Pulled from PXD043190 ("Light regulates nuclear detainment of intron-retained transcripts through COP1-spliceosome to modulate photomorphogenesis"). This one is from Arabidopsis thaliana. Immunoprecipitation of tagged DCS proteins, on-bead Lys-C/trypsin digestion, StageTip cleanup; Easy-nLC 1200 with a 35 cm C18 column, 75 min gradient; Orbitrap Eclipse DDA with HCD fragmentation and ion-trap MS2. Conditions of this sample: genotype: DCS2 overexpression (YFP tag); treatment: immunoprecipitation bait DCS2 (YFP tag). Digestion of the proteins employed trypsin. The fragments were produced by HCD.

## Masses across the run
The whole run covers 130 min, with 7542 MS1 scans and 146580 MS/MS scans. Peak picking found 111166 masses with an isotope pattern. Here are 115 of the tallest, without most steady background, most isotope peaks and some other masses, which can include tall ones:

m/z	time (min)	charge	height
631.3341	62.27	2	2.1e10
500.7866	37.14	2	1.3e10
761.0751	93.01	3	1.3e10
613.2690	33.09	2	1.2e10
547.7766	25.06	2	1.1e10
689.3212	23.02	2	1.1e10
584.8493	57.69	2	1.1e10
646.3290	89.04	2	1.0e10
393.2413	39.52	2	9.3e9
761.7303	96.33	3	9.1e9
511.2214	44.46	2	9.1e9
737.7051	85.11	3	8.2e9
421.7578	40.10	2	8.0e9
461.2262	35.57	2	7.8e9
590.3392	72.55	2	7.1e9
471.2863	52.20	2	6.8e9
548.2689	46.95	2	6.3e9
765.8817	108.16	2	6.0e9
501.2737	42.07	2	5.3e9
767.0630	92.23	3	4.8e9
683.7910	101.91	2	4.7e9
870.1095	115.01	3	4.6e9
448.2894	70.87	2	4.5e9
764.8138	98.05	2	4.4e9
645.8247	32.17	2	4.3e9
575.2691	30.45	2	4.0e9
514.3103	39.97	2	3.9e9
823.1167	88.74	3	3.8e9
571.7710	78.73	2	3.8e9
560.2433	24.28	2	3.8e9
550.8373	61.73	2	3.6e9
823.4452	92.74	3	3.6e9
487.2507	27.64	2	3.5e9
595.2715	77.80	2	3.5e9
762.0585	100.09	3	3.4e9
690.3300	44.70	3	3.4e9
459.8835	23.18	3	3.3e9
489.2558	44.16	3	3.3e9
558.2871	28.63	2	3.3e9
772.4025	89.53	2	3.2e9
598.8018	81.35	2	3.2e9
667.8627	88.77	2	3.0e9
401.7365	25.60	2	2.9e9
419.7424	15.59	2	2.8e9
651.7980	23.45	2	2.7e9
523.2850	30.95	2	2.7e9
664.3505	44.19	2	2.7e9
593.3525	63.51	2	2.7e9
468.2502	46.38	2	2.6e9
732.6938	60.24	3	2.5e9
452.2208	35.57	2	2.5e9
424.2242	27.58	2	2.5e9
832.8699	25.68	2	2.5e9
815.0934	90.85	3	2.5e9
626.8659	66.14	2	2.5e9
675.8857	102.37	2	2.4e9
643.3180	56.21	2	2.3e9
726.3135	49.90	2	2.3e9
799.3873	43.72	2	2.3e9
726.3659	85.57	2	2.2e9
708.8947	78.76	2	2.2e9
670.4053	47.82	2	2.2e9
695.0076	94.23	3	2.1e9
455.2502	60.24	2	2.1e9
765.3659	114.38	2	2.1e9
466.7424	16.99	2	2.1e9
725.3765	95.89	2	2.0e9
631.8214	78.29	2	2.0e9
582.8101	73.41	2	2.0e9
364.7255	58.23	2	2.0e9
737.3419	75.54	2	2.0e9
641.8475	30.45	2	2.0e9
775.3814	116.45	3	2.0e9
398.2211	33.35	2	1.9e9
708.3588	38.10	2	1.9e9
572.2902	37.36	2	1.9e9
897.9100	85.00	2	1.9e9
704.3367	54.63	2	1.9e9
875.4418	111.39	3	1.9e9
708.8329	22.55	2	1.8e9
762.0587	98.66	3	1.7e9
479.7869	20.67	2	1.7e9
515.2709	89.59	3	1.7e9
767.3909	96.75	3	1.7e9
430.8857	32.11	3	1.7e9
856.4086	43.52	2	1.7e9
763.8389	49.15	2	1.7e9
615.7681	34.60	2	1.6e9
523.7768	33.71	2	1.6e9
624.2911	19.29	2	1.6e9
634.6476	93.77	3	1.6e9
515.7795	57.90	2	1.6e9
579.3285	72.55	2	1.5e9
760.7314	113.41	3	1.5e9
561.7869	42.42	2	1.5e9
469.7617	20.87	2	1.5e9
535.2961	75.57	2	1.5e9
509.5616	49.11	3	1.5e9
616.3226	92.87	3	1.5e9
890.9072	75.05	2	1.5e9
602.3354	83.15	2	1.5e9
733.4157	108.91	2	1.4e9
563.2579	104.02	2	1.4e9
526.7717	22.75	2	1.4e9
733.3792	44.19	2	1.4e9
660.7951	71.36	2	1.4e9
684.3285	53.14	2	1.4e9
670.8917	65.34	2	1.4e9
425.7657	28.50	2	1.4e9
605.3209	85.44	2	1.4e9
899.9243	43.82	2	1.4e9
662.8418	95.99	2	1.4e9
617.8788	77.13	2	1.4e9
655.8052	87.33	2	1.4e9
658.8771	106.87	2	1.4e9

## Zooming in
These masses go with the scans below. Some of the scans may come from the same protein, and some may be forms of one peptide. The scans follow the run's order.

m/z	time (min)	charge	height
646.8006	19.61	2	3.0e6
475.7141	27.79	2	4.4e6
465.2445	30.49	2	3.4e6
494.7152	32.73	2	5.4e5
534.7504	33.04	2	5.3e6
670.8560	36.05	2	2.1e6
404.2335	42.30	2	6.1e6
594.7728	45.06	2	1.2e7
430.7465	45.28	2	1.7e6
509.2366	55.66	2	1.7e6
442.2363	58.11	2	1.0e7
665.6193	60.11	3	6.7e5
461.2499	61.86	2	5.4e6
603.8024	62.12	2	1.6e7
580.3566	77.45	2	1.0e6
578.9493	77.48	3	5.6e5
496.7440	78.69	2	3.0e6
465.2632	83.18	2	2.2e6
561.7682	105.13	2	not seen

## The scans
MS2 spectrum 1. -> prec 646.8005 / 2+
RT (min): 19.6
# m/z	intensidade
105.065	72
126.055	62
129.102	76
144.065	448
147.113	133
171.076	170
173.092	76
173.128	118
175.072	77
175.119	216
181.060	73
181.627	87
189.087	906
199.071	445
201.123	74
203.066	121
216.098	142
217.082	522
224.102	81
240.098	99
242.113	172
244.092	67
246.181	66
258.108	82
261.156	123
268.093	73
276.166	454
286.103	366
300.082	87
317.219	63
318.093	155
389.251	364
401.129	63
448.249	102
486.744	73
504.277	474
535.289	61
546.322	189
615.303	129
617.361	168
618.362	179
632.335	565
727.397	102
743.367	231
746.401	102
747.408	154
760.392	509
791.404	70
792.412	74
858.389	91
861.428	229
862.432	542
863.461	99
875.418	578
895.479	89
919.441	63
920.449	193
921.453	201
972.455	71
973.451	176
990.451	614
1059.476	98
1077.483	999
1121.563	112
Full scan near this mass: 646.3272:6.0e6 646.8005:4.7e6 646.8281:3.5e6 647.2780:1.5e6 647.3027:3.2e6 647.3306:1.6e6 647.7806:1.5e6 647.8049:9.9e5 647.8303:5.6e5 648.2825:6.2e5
Ranking:
#1 DTSQDEAGTAAVK [99%]
Assigned peaks:
- 147.113: y1
- 246.181: y2
- 317.219: y3
- 546.322: y6
- 617.361: y7
- 746.401: y8
- 861.428: y9
- 217.082: b2
- 129.102: y1-H2O
- 972.455: y10-NH3
- 199.071: b2-H2O
- 286.103: b3-H2O
- 189.087: a2
- 240.098: int. EAG-H2O
- 258.108: int. EAG

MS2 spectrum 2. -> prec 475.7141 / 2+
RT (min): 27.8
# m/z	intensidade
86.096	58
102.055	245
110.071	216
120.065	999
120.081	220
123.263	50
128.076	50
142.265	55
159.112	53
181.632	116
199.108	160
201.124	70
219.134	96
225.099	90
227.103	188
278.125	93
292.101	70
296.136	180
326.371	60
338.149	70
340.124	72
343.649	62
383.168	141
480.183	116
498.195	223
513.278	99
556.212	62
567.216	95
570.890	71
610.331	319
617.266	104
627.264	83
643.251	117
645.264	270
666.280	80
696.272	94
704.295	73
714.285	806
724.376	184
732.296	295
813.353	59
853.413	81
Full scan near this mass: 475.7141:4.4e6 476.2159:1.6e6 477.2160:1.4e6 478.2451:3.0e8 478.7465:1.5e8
Ranking:
#1 ASHSDFSVT [99%]
Assigned peaks:
- 120.065: y1
- 219.134: y2
- 296.136: b3
- 383.168: b4
- 498.195: b5
- 645.264: b6
- 732.296: b7
- 102.055: y1-H2O
- 201.124: y2-H2O
- 278.125: b3-H2O
- 480.183: b5-H2O
- 714.285: b7-H2O
- 813.353: b8-H2O
- 617.266: a6
- 225.099: int. SH
- 340.124: int. HSD
- 110.071: immonium H
- 120.081: immonium F

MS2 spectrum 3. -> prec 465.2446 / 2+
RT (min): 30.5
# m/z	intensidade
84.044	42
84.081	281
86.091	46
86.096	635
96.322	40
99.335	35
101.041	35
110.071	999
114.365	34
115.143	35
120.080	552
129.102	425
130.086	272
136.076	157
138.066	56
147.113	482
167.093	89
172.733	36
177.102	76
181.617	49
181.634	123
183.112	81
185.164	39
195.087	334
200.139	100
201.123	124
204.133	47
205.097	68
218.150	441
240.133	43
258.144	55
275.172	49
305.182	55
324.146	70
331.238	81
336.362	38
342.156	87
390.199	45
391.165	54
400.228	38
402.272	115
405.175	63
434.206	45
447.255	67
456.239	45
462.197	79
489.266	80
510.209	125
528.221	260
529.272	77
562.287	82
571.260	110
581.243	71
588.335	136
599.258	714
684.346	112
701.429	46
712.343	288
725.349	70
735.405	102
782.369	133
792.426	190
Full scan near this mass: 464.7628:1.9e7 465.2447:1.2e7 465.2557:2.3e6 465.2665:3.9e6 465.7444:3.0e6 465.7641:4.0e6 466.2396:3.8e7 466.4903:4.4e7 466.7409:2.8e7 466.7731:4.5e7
Ranking:
#1 HGDAAFLAK [85%]
#2 HGDAFALAK [10%]
The peaks leave doubt about the order of one residue pair.
Assigned peaks (best match):
- 147.113: y1
- 218.150: y2
- 331.238: y3
- 275.172: y5^2
- 735.405: y7
- 792.426: y8
- 195.087: b2
- 599.258: b6
- 712.343: b7
- 129.102: y1-H2O
- 130.086: y1-NH3
- 200.139: y2-H2O
- 201.123: y2-NH3
- 581.243: b6-H2O
- 167.093: a2
- 571.260: a6
- 684.346: a7
- 456.239: parent-H2O^2
- 405.175: int. DAAF
- 84.081: immonium K-NH3
- 86.096: immonium L/I
- 110.071: immonium H
- 120.080: immonium F

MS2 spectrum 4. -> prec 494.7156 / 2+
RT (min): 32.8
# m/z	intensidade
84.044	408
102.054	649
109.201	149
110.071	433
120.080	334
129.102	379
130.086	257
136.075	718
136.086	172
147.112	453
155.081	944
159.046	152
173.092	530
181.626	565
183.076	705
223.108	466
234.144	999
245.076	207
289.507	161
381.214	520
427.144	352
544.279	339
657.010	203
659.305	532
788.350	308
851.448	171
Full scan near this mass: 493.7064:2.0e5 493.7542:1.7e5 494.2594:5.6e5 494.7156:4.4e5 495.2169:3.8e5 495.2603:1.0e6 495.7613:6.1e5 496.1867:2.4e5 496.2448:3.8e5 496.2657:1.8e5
Ranking:
#1 EAEDYFSK [99%]
Assigned peaks:
- 147.112: y1
- 234.144: y2
- 381.214: y3
- 544.279: y4
- 659.305: y5
- 788.350: y6
- 129.102: y1-H2O
- 130.086: y1-NH3
- 183.076: b2-H2O
- 427.144: b4-H2O
- 102.054: a1
- 173.092: a2
- 245.076: int. ED
- 84.044: immonium E-H2O
- 120.080: immonium F
- 136.075: immonium Y

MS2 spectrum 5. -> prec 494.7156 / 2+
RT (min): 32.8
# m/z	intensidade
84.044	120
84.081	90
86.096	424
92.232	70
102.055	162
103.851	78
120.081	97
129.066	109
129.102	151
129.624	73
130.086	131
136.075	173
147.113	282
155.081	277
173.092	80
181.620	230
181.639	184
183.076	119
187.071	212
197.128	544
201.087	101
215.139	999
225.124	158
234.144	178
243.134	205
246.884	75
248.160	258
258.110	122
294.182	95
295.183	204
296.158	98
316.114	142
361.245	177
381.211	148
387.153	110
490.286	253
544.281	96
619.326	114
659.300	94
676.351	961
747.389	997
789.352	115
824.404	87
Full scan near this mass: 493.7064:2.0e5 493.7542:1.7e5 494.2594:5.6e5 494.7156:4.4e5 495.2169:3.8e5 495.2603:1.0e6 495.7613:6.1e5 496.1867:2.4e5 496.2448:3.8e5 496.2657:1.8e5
The same precursor as scan 4 and at about the same time. Shared peaks include that scan's y1, y2, y3, y4 and y5.
Ranking:
#1 EAEDYFSK [99%]
Assigned peaks:
- 147.113: y1
- 234.144: y2
- 381.211: y3
- 544.281: y4
- 659.300: y5
- 201.087: b2
- 129.102: y1-H2O
- 130.086: y1-NH3
- 183.076: b2-H2O
- 102.055: a1
- 173.092: a2
- 84.044: immonium E-H2O
- 84.081: immonium K-NH3
- 120.081: immonium F
- 136.075: immonium Y

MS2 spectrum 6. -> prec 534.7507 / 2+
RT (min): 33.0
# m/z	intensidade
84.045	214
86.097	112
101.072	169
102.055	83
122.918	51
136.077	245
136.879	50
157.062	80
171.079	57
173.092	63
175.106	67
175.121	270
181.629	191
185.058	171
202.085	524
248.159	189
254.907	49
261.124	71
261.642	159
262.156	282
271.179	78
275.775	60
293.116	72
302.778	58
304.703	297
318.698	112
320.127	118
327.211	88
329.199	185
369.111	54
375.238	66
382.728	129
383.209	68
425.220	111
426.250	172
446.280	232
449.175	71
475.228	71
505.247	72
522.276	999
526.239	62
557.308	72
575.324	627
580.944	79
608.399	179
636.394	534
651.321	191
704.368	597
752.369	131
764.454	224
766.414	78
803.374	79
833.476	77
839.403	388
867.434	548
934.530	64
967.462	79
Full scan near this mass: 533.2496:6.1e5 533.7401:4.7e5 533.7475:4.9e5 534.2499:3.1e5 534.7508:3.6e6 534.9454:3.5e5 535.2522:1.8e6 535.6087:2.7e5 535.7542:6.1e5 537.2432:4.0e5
Ranking:
#1 SNYEEALSR [99%]
Assigned peaks:
- 175.121: y1
- 262.156: y2
- 375.238: y3
- 446.280: y4
- 575.324: y5
- 704.368: y6
- 867.434: y7
- 202.085: b2
- 557.308: y5-H2O
- 425.220: y7-H2O^2
- 185.058: b2-NH3
- 84.045: immonium E-H2O
- 86.097: immonium L/I
- 102.055: immonium E
- 136.077: immonium Y
Probable second peptide in the scan: ATRPPLQSTEPYSR/3 at m/z 534.95, with b3 329.199, b4 426.250, y4 522.276, b6 636.394, y5 651.321, y6 752.369, b7 764.454, y7 839.403, y8 967.462

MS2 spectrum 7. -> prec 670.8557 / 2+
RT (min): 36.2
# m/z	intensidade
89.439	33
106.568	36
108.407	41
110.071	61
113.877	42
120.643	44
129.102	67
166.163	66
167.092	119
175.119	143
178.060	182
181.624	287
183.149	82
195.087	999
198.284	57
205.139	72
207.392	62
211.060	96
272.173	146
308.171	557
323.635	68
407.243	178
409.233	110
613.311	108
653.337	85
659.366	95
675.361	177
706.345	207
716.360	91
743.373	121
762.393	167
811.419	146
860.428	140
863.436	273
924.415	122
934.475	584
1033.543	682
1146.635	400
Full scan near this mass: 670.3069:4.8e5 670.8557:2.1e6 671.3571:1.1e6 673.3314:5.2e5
Ranking:
#1 GHIVATSPAFANR [99%]
Assigned peaks:
- 175.119: y1
- 675.361: y6
- 762.393: y7
- 863.436: y8
- 934.475: y9
- 1033.543: y10
- 1146.635: y11
- 195.087: b2
- 308.171: b3
- 407.243: b4
- 167.092: a2
- 110.071: immonium H

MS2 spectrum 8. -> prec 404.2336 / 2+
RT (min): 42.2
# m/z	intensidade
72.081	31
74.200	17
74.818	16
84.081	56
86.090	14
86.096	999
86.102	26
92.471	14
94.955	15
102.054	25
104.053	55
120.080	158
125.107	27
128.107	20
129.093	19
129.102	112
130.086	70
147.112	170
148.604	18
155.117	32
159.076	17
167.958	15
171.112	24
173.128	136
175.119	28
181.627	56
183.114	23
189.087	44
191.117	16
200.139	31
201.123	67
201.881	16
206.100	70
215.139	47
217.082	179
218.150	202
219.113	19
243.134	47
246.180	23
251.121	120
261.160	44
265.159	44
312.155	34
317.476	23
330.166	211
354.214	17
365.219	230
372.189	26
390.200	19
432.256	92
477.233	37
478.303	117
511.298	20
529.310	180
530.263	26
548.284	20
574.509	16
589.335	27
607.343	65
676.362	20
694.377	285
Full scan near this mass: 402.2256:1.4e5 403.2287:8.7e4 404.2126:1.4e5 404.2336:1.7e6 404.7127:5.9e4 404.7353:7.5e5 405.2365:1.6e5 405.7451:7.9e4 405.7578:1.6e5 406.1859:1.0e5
Ranking:
#1 LSEIFAK [99%]
Assigned peaks:
- 147.112: y1
- 218.150: y2
- 365.219: y3
- 478.303: y4
- 607.343: y5
- 694.377: y6
- 201.123: b2
- 330.166: b3
- 129.102: y1-H2O
- 130.086: y1-NH3
- 200.139: y2-H2O
- 589.335: y5-H2O
- 676.362: y6-H2O
- 183.114: b2-H2O
- 312.155: b3-H2O
- 173.128: a2
- 189.087: int. SE-CO
- 191.117: int. FA-CO
- 215.139: int. EI-CO
- 217.082: int. SE
- 219.113: int. FA
- 243.134: int. EI
- 261.160: int. IF
- 372.189: int. EIF-H2O
- 390.200: int. EIF
- 477.233: int. SEIF
- 84.081: immonium K-NH3
- 86.096: immonium L/I
- 102.054: immonium E
- 120.080: immonium F

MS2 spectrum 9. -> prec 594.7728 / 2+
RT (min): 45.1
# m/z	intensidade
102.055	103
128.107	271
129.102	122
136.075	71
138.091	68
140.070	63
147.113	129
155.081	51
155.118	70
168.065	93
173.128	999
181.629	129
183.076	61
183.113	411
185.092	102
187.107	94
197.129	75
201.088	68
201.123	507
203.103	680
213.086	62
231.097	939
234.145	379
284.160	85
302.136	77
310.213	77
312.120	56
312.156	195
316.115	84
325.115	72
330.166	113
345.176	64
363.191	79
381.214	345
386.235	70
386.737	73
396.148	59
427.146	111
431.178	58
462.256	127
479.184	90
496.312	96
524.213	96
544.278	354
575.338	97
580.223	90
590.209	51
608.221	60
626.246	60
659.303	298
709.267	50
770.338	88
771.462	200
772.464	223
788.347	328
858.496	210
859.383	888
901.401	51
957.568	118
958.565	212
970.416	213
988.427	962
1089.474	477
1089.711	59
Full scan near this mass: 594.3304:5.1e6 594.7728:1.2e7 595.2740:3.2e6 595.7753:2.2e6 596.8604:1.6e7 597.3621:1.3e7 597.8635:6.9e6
Compared with scan 4, the neutral mass is about 200.11 Da heavier. Shared peaks include that scan's y1, y2, y3, y4, y5 and y6.
Ranking:
#1 VTEAEDYFSK [99%]
Assigned peaks:
- 147.113: y1
- 234.145: y2
- 381.214: y3
- 544.278: y4
- 659.303: y5
- 788.347: y6
- 859.383: y7
- 988.427: y8
- 1089.474: y9
- 201.123: b2
- 330.166: b3
- 129.102: y1-H2O
- 770.338: y6-H2O
- 970.416: y8-H2O
- 183.113: b2-H2O
- 312.156: b3-H2O
- 173.128: a2
- 183.076: int. EA-H2O
- 201.088: int. EA
- 203.103: int. TE-CO
- 213.086: int. TE-H2O
- 231.097: int. TE
- 302.136: int. TEA
- 316.115: int. AED
- 431.178: int. TEAE
- 102.055: immonium E
- 136.075: immonium Y

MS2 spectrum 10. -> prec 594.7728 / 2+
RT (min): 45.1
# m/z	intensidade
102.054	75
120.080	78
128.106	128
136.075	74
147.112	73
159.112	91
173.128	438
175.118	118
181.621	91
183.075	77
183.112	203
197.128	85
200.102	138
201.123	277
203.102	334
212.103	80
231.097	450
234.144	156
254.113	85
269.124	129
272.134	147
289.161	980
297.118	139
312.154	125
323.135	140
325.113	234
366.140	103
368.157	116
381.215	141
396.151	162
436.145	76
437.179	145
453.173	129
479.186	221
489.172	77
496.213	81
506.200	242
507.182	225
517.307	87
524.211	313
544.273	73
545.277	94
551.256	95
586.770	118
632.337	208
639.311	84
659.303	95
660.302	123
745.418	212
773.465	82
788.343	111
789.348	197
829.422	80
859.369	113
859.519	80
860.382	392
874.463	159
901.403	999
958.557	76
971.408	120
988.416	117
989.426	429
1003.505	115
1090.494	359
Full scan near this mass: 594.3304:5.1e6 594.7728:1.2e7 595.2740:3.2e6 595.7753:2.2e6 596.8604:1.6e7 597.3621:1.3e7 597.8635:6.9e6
The same precursor as scan 9 and at about the same time. Recurring here: that scan's y1, y2, y3, y4, y5, y6, y7 and y8.
Ranking:
#1 VTEAEDYFSK [99%]
Assigned peaks:
- 147.112: y1
- 234.144: y2
- 381.215: y3
- 544.273: y4
- 659.303: y5
- 788.343: y6
- 859.369: y7
- 988.416: y8
- 201.123: b2
- 971.408: y8-NH3
- 183.112: b2-H2O
- 312.154: b3-H2O
- 173.128: a2
- 102.054: immonium E
- 120.080: immonium F
- 136.075: immonium Y

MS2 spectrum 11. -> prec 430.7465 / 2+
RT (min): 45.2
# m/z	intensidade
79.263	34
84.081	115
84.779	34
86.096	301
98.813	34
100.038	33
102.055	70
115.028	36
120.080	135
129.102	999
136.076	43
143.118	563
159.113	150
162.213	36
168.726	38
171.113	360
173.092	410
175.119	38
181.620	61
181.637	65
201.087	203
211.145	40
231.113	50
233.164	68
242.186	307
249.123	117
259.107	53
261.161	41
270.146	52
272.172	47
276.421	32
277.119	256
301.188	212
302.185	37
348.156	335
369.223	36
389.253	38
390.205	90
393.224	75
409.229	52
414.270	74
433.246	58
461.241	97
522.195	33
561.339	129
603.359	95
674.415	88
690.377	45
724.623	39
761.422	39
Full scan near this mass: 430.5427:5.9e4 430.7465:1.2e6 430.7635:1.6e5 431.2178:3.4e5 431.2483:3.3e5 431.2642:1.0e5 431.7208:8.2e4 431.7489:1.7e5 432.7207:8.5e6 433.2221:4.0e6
Ranking:
#1 VAEFLKPG [99%]
Assigned peaks:
- 173.092: y2
- 301.188: y3
- 414.270: y4
- 561.339: y5
- 690.377: y6
- 761.422: y7
- 171.113: b2
- 393.224: b7^2
- 143.118: a2
- 348.156: int. AEF
- 389.253: int. FLK
- 390.205: int. EFL
- 461.241: int. AEFL
- 84.081: immonium K-NH3
- 86.096: immonium L/I
- 102.055: immonium E
- 120.080: immonium F

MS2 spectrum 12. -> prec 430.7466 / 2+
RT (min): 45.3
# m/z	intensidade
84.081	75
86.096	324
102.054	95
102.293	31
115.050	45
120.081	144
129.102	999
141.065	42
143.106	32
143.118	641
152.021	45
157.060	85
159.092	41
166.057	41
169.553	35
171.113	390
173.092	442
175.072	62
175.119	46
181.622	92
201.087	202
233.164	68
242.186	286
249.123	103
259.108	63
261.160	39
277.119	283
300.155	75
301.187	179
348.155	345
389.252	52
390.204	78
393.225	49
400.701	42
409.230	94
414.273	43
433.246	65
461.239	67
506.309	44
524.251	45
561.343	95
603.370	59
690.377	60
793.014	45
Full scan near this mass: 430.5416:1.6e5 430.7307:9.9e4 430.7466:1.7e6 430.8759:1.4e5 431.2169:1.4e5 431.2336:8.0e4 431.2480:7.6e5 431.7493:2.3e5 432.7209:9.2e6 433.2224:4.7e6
Same precursor as scan 11 and at about the same time. Recurring here: that scan's b2, b7^2, y2, y3, y4, y5 and y6.
Ranking:
#1 VAEFLKPG [99%]
Assigned peaks:
- 173.092: y2
- 301.187: y3
- 414.273: y4
- 561.343: y5
- 690.377: y6
- 171.113: b2
- 300.155: b3
- 393.225: b7^2
- 143.118: a2
- 348.155: int. AEF
- 389.252: int. FLK
- 390.204: int. EFL
- 461.239: int. AEFL
- 84.081: immonium K-NH3
- 86.096: immonium L/I
- 102.054: immonium E
- 120.081: immonium F

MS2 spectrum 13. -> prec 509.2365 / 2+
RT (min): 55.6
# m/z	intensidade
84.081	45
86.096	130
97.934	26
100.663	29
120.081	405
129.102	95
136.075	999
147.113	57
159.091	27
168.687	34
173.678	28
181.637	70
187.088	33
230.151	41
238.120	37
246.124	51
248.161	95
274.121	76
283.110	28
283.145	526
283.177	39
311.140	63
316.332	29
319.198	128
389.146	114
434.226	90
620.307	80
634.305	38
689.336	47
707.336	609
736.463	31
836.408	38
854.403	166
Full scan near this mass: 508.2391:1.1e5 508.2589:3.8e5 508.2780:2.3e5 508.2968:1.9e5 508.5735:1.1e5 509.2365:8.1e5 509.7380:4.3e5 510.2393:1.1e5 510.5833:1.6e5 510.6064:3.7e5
Ranking:
#1 YFSWDATK [99%]
Assigned peaks:
- 147.113: y1
- 248.161: y2
- 319.198: y3
- 434.226: y4
- 620.307: y5
- 707.336: y6
- 854.403: y7
- 311.140: b2
- 129.102: y1-H2O
- 230.151: y2-H2O
- 283.145: a2
- 246.124: int. SW-CO
- 274.121: int. SW
- 389.146: int. SWD
- 84.081: immonium K-NH3
- 120.081: immonium F
- 136.075: immonium Y
- 159.091: immonium W

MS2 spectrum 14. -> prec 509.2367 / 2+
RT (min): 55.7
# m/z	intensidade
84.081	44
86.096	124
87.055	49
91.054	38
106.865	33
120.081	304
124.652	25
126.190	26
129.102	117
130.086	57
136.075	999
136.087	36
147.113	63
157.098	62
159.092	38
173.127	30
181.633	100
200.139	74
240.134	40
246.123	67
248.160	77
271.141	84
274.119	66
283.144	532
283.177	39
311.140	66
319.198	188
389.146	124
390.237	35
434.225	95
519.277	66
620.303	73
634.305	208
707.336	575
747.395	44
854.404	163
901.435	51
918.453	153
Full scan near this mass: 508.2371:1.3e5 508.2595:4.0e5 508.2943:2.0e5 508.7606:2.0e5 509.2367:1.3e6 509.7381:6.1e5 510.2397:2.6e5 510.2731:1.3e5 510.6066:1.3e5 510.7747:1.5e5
Same precursor as scan 13 and at about the same time. Shared peaks include that scan's b2, y1, y2, y3, y4, y5, y6 and y7.
Ranking:
#1 YFSWDATK [99%]
Assigned peaks:
- 147.113: y1
- 248.160: y2
- 319.198: y3
- 434.225: y4
- 620.303: y5
- 707.336: y6
- 854.404: y7
- 311.140: b2
- 129.102: y1-H2O
- 130.086: y1-NH3
- 283.144: a2
- 246.123: int. SW-CO
- 274.119: int. SW
- 389.146: int. SWD
- 84.081: immonium K-NH3
- 120.081: immonium F
- 136.075: immonium Y
- 159.092: immonium W

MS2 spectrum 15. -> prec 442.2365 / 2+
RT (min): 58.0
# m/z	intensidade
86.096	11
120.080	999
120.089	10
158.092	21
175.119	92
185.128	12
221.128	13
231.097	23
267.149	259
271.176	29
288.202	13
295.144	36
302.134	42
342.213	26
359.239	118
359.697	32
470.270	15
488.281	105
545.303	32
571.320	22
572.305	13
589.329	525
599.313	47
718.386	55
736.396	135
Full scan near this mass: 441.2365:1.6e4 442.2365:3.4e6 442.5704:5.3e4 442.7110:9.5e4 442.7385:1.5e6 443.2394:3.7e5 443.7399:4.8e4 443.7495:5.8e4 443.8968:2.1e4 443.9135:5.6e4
Ranking:
#1 FFTEALR [99%]
Assigned peaks:
- 175.119: y1
- 288.202: y2
- 359.239: y3
- 488.281: y4
- 589.329: y5
- 736.396: y6
- 295.144: b2
- 158.092: y1-NH3
- 271.176: y2-NH3
- 342.213: y3-NH3
- 470.270: y4-H2O
- 571.320: y5-H2O
- 572.305: y5-NH3
- 718.386: y6-H2O
- 359.697: y6-H2O^2
- 267.149: a2
- 185.128: int. AL
- 231.097: int. TE
- 302.134: int. TEA
- 86.096: immonium L/I
- 120.080: immonium F

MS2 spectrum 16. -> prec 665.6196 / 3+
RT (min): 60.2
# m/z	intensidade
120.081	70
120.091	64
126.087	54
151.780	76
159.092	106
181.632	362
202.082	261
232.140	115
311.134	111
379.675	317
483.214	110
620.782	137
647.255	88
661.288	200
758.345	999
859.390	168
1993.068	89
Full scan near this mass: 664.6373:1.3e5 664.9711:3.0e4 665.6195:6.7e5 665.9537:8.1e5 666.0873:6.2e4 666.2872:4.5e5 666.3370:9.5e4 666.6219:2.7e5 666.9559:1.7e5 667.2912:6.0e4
Ranking:
#1 SNFDSWPSGSATPGNEEGR [90%]
Assigned peaks:
- 232.140: y2
- 661.288: y6
- 758.345: y7
- 379.675: y7^2
- 859.390: y8
- 202.082: b2
- 620.782: y13-H2O^2
- 120.081: immonium F
- 159.092: immonium W

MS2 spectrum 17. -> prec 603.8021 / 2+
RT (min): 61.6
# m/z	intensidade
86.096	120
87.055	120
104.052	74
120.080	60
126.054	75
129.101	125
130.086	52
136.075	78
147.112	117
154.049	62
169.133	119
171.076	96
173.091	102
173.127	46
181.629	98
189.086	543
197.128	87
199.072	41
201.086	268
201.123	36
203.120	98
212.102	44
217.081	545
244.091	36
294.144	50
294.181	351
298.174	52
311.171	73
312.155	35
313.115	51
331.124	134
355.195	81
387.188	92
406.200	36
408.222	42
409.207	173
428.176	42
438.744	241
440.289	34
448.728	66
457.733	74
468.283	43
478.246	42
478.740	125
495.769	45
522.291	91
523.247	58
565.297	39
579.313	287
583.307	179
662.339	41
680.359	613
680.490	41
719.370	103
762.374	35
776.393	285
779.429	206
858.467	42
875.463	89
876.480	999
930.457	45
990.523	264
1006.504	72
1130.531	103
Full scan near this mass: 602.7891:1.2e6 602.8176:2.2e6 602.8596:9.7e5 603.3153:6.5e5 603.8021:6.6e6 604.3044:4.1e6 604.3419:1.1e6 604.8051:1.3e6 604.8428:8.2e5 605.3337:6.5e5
Ranking:
#1 SENPVTGIDFK [99%]
Assigned peaks:
- 147.112: y1
- 294.181: y2
- 409.207: y3
- 522.291: y4
- 579.313: y5
- 680.359: y6
- 779.429: y7
- 876.480: y8
- 438.744: y8^2
- 990.523: y9
- 495.769: y9^2
- 217.081: b2
- 331.124: b3
- 428.176: b4
- 129.101: y1-H2O
- 130.086: y1-NH3
- 858.467: y8-H2O
- 199.072: b2-H2O
- 313.115: b3-H2O
- 189.086: a2
- 169.133: int. PV-CO
- 173.127: int. VT-CO
- 197.128: int. PV
- 201.123: int. VT
- 212.102: int. NP
- 244.091: int. EN
- 298.174: int. PVT
- 311.171: int. NPV
- 355.195: int. PVTG
- 387.188: int. TGID
- 468.283: int. PVTGI
- 583.307: int. PVTGID
- 86.096: immonium L/I
- 87.055: immonium N
- 120.080: immonium F

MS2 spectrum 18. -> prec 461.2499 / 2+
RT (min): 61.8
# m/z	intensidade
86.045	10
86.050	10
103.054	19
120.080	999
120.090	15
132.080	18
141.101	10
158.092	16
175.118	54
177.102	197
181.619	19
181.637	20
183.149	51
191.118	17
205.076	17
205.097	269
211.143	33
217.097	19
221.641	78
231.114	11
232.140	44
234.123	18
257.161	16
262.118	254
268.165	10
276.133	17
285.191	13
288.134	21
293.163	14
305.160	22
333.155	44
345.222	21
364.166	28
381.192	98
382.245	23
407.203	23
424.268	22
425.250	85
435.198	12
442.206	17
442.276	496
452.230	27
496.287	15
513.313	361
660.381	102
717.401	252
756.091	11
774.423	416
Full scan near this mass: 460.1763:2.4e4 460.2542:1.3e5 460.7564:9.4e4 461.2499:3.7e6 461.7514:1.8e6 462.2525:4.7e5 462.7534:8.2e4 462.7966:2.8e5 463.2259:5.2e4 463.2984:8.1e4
Ranking:
#1 FGGFAPIGR [99%]
Assigned peaks:
- 175.118: y1
- 232.140: y2
- 345.222: y3
- 442.276: y4
- 221.641: y4^2
- 513.313: y5
- 257.161: y5^2
- 660.381: y6
- 717.401: y7
- 774.423: y8
- 205.097: b2
- 262.118: b3
- 158.092: y1-NH3
- 424.268: y4-H2O
- 425.250: y4-NH3
- 496.287: y5-NH3
- 177.102: a2
- 234.123: a3
- 183.149: int. PI-CO
- 211.143: int. PI
- 268.165: int. PIG
- 276.133: int. GFA
- 333.155: int. GGFA
- 120.080: immonium F

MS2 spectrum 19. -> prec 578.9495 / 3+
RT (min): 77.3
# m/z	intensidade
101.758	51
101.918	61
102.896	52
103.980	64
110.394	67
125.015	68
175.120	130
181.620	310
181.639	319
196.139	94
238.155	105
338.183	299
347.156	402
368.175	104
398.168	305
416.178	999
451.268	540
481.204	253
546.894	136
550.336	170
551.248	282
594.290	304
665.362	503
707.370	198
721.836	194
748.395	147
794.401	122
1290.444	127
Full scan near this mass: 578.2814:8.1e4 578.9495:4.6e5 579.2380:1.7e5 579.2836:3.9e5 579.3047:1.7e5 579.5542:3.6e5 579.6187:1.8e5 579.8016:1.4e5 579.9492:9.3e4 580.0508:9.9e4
Ranking:
#1 IDHDILSEM[Oxidation]DVLYR [99%]
Assigned peaks:
- 175.120: y1
- 338.183: y2
- 451.268: y3
- 550.336: y4
- 665.362: y5
- 481.204: b4
- 594.290: b5
- 707.370: b6
- 794.401: b7

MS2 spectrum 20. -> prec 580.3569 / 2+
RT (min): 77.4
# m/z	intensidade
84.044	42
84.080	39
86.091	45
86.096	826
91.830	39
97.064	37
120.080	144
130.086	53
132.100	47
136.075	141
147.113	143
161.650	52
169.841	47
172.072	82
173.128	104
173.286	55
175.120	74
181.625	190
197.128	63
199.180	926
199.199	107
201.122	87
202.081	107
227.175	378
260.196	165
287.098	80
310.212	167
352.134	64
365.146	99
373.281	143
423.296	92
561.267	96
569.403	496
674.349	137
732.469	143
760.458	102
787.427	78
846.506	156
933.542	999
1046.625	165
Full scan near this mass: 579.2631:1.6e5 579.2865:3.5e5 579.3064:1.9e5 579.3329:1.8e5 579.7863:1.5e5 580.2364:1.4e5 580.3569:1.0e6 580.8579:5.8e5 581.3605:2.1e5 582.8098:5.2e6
Ranking:
#1 ILSNYPVILK [99%]
Assigned peaks:
- 147.113: y1
- 260.196: y2
- 373.281: y3
- 569.403: y5
- 732.469: y6
- 846.506: y7
- 933.542: y8
- 1046.625: y9
- 227.175: b2
- 787.427: b7
- 130.086: y1-NH3
- 199.180: a2
- 173.128: int. LS-CO
- 197.128: int. PV
- 201.122: int. LS
- 202.081: int. SN
- 310.212: int. PVI
- 365.146: int. SNY
- 423.296: int. PVIL
- 84.080: immonium K-NH3
- 86.096: immonium L/I
- 136.075: immonium Y

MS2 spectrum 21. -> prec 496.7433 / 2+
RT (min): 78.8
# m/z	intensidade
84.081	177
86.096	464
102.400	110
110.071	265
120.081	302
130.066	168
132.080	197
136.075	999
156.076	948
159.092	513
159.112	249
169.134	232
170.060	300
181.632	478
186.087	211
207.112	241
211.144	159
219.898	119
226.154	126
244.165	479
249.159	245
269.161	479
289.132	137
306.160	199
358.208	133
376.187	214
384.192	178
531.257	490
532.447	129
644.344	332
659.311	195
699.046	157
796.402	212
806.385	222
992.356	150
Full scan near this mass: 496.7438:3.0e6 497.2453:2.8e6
Ranking:
#1 GGAYLFDIH [99%]
Assigned peaks:
- 156.076: y1
- 269.161: y2
- 384.192: y3
- 531.257: y4
- 644.344: y5
- 186.087: b3
- 376.187: int. LFD
- 86.096: immonium L/I
- 110.071: immonium H
- 120.081: immonium F
- 136.075: immonium Y

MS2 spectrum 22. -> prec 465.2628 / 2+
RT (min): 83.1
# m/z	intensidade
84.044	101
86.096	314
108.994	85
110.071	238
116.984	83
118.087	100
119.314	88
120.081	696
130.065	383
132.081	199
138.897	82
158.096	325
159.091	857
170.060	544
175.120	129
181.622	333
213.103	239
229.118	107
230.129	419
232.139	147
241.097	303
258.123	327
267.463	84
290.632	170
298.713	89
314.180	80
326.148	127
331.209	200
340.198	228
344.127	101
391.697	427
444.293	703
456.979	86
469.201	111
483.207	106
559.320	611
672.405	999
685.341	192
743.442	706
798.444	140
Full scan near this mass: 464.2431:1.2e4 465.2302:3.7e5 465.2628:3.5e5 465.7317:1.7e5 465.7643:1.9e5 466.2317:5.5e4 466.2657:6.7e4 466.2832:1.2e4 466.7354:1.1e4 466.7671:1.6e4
Ranking:
#1 WALDIVGR [99%]
Assigned peaks:
- 175.120: y1
- 232.139: y2
- 331.209: y3
- 444.293: y4
- 559.320: y5
- 672.405: y6
- 743.442: y7
- 258.123: b2
- 314.180: y3-NH3
- 230.129: a2
- 229.118: int. LD
- 86.096: immonium L/I
- 159.091: immonium W

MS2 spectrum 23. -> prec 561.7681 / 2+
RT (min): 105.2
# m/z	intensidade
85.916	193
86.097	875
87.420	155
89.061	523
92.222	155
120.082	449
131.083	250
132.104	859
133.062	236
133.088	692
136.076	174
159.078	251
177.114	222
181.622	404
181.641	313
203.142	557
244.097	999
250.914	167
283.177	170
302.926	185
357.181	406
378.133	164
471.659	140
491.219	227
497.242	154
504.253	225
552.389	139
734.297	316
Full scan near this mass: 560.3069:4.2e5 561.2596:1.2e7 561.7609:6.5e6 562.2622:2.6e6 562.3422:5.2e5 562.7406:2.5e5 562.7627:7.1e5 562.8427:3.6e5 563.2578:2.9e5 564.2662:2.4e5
Ranking:
#1 DQLFDDVSAL [99%]
Assigned peaks:
- 132.104: y1
- 203.142: y2
- 244.097: b2
- 357.181: b3
- 504.253: b4
- 131.083: int. SA-CO
- 159.078: int. SA
- 378.133: int. FDD
- 491.219: int. LFDD
- 86.097: immonium L/I
- 120.082: immonium F

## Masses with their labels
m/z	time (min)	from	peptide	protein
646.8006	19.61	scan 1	DTSQDEAGTAAVK	VLN2 (or a close relative)
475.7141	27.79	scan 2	ASHSDFSVT	CYP51G1
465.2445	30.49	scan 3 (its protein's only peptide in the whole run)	HGDAAFLAK	Serine/threonine-protein kinase BSK (A0A178UJT1) (rests on one peptide)
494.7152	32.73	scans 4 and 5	EAEDYFSK	CYP51G1
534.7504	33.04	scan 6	SNYEEALSR	MFP2
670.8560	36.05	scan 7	GHIVATSPAFANR	CYP51G1
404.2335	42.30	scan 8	LSEIFAK	CYP51G1
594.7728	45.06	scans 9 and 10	VTEAEDYFSK	CYP51G1
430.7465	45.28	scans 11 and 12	VAEFLKPG	VLN2 (or a close relative)
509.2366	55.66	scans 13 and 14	YFSWDATK	VLN2
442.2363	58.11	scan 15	FFTEALR	CYP51G1
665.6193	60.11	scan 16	SNFDSWPSGSATPGNEEGR	VLN2
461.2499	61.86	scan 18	FGGFAPIGR	VLN2
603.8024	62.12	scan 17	SENPVTGIDFK	VLN2
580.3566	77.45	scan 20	ILSNYPVILK	MFP2
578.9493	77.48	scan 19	IDHDILSEM[Oxidation]DVLYR	CYP51G1
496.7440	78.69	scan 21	GGAYLFDIH	VLN2 (or a close relative)
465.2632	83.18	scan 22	WALDIVGR	MFP2
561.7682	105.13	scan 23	DQLFDDVSAL	CYP51G1

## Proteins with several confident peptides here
- Scans 1, 11, 12, 13, 14, 16, 17, 18 and 21: 7 peptides of Villin-2 (VLN2, O81644). These scans cover residues 56-64, 70-82, 229-237, 337-355, 576-583, 714-721 and 926-936 of its 976 residues. 3 of the peptides could also come from a close relative.
- Scans 2, 4, 5, 7, 8, 9, 10, 15, 19 and 23: 8 peptides of Sterol 14-demethylase (CYP51G1, Q9SAA9). These scans cover residues 136-142, 154-163, 195-204, 237-243, 329-342, 360-368 and 380-392 of its 488 residues.
- Scans 6, 20 and 22: 3 peptides of Peroxisomal fatty acid beta-oxidation multifunctional protein MFP2 (MFP2, Q9ZPI5). These scans cover residues 41-49, 200-207 and 332-341 of its 725 residues.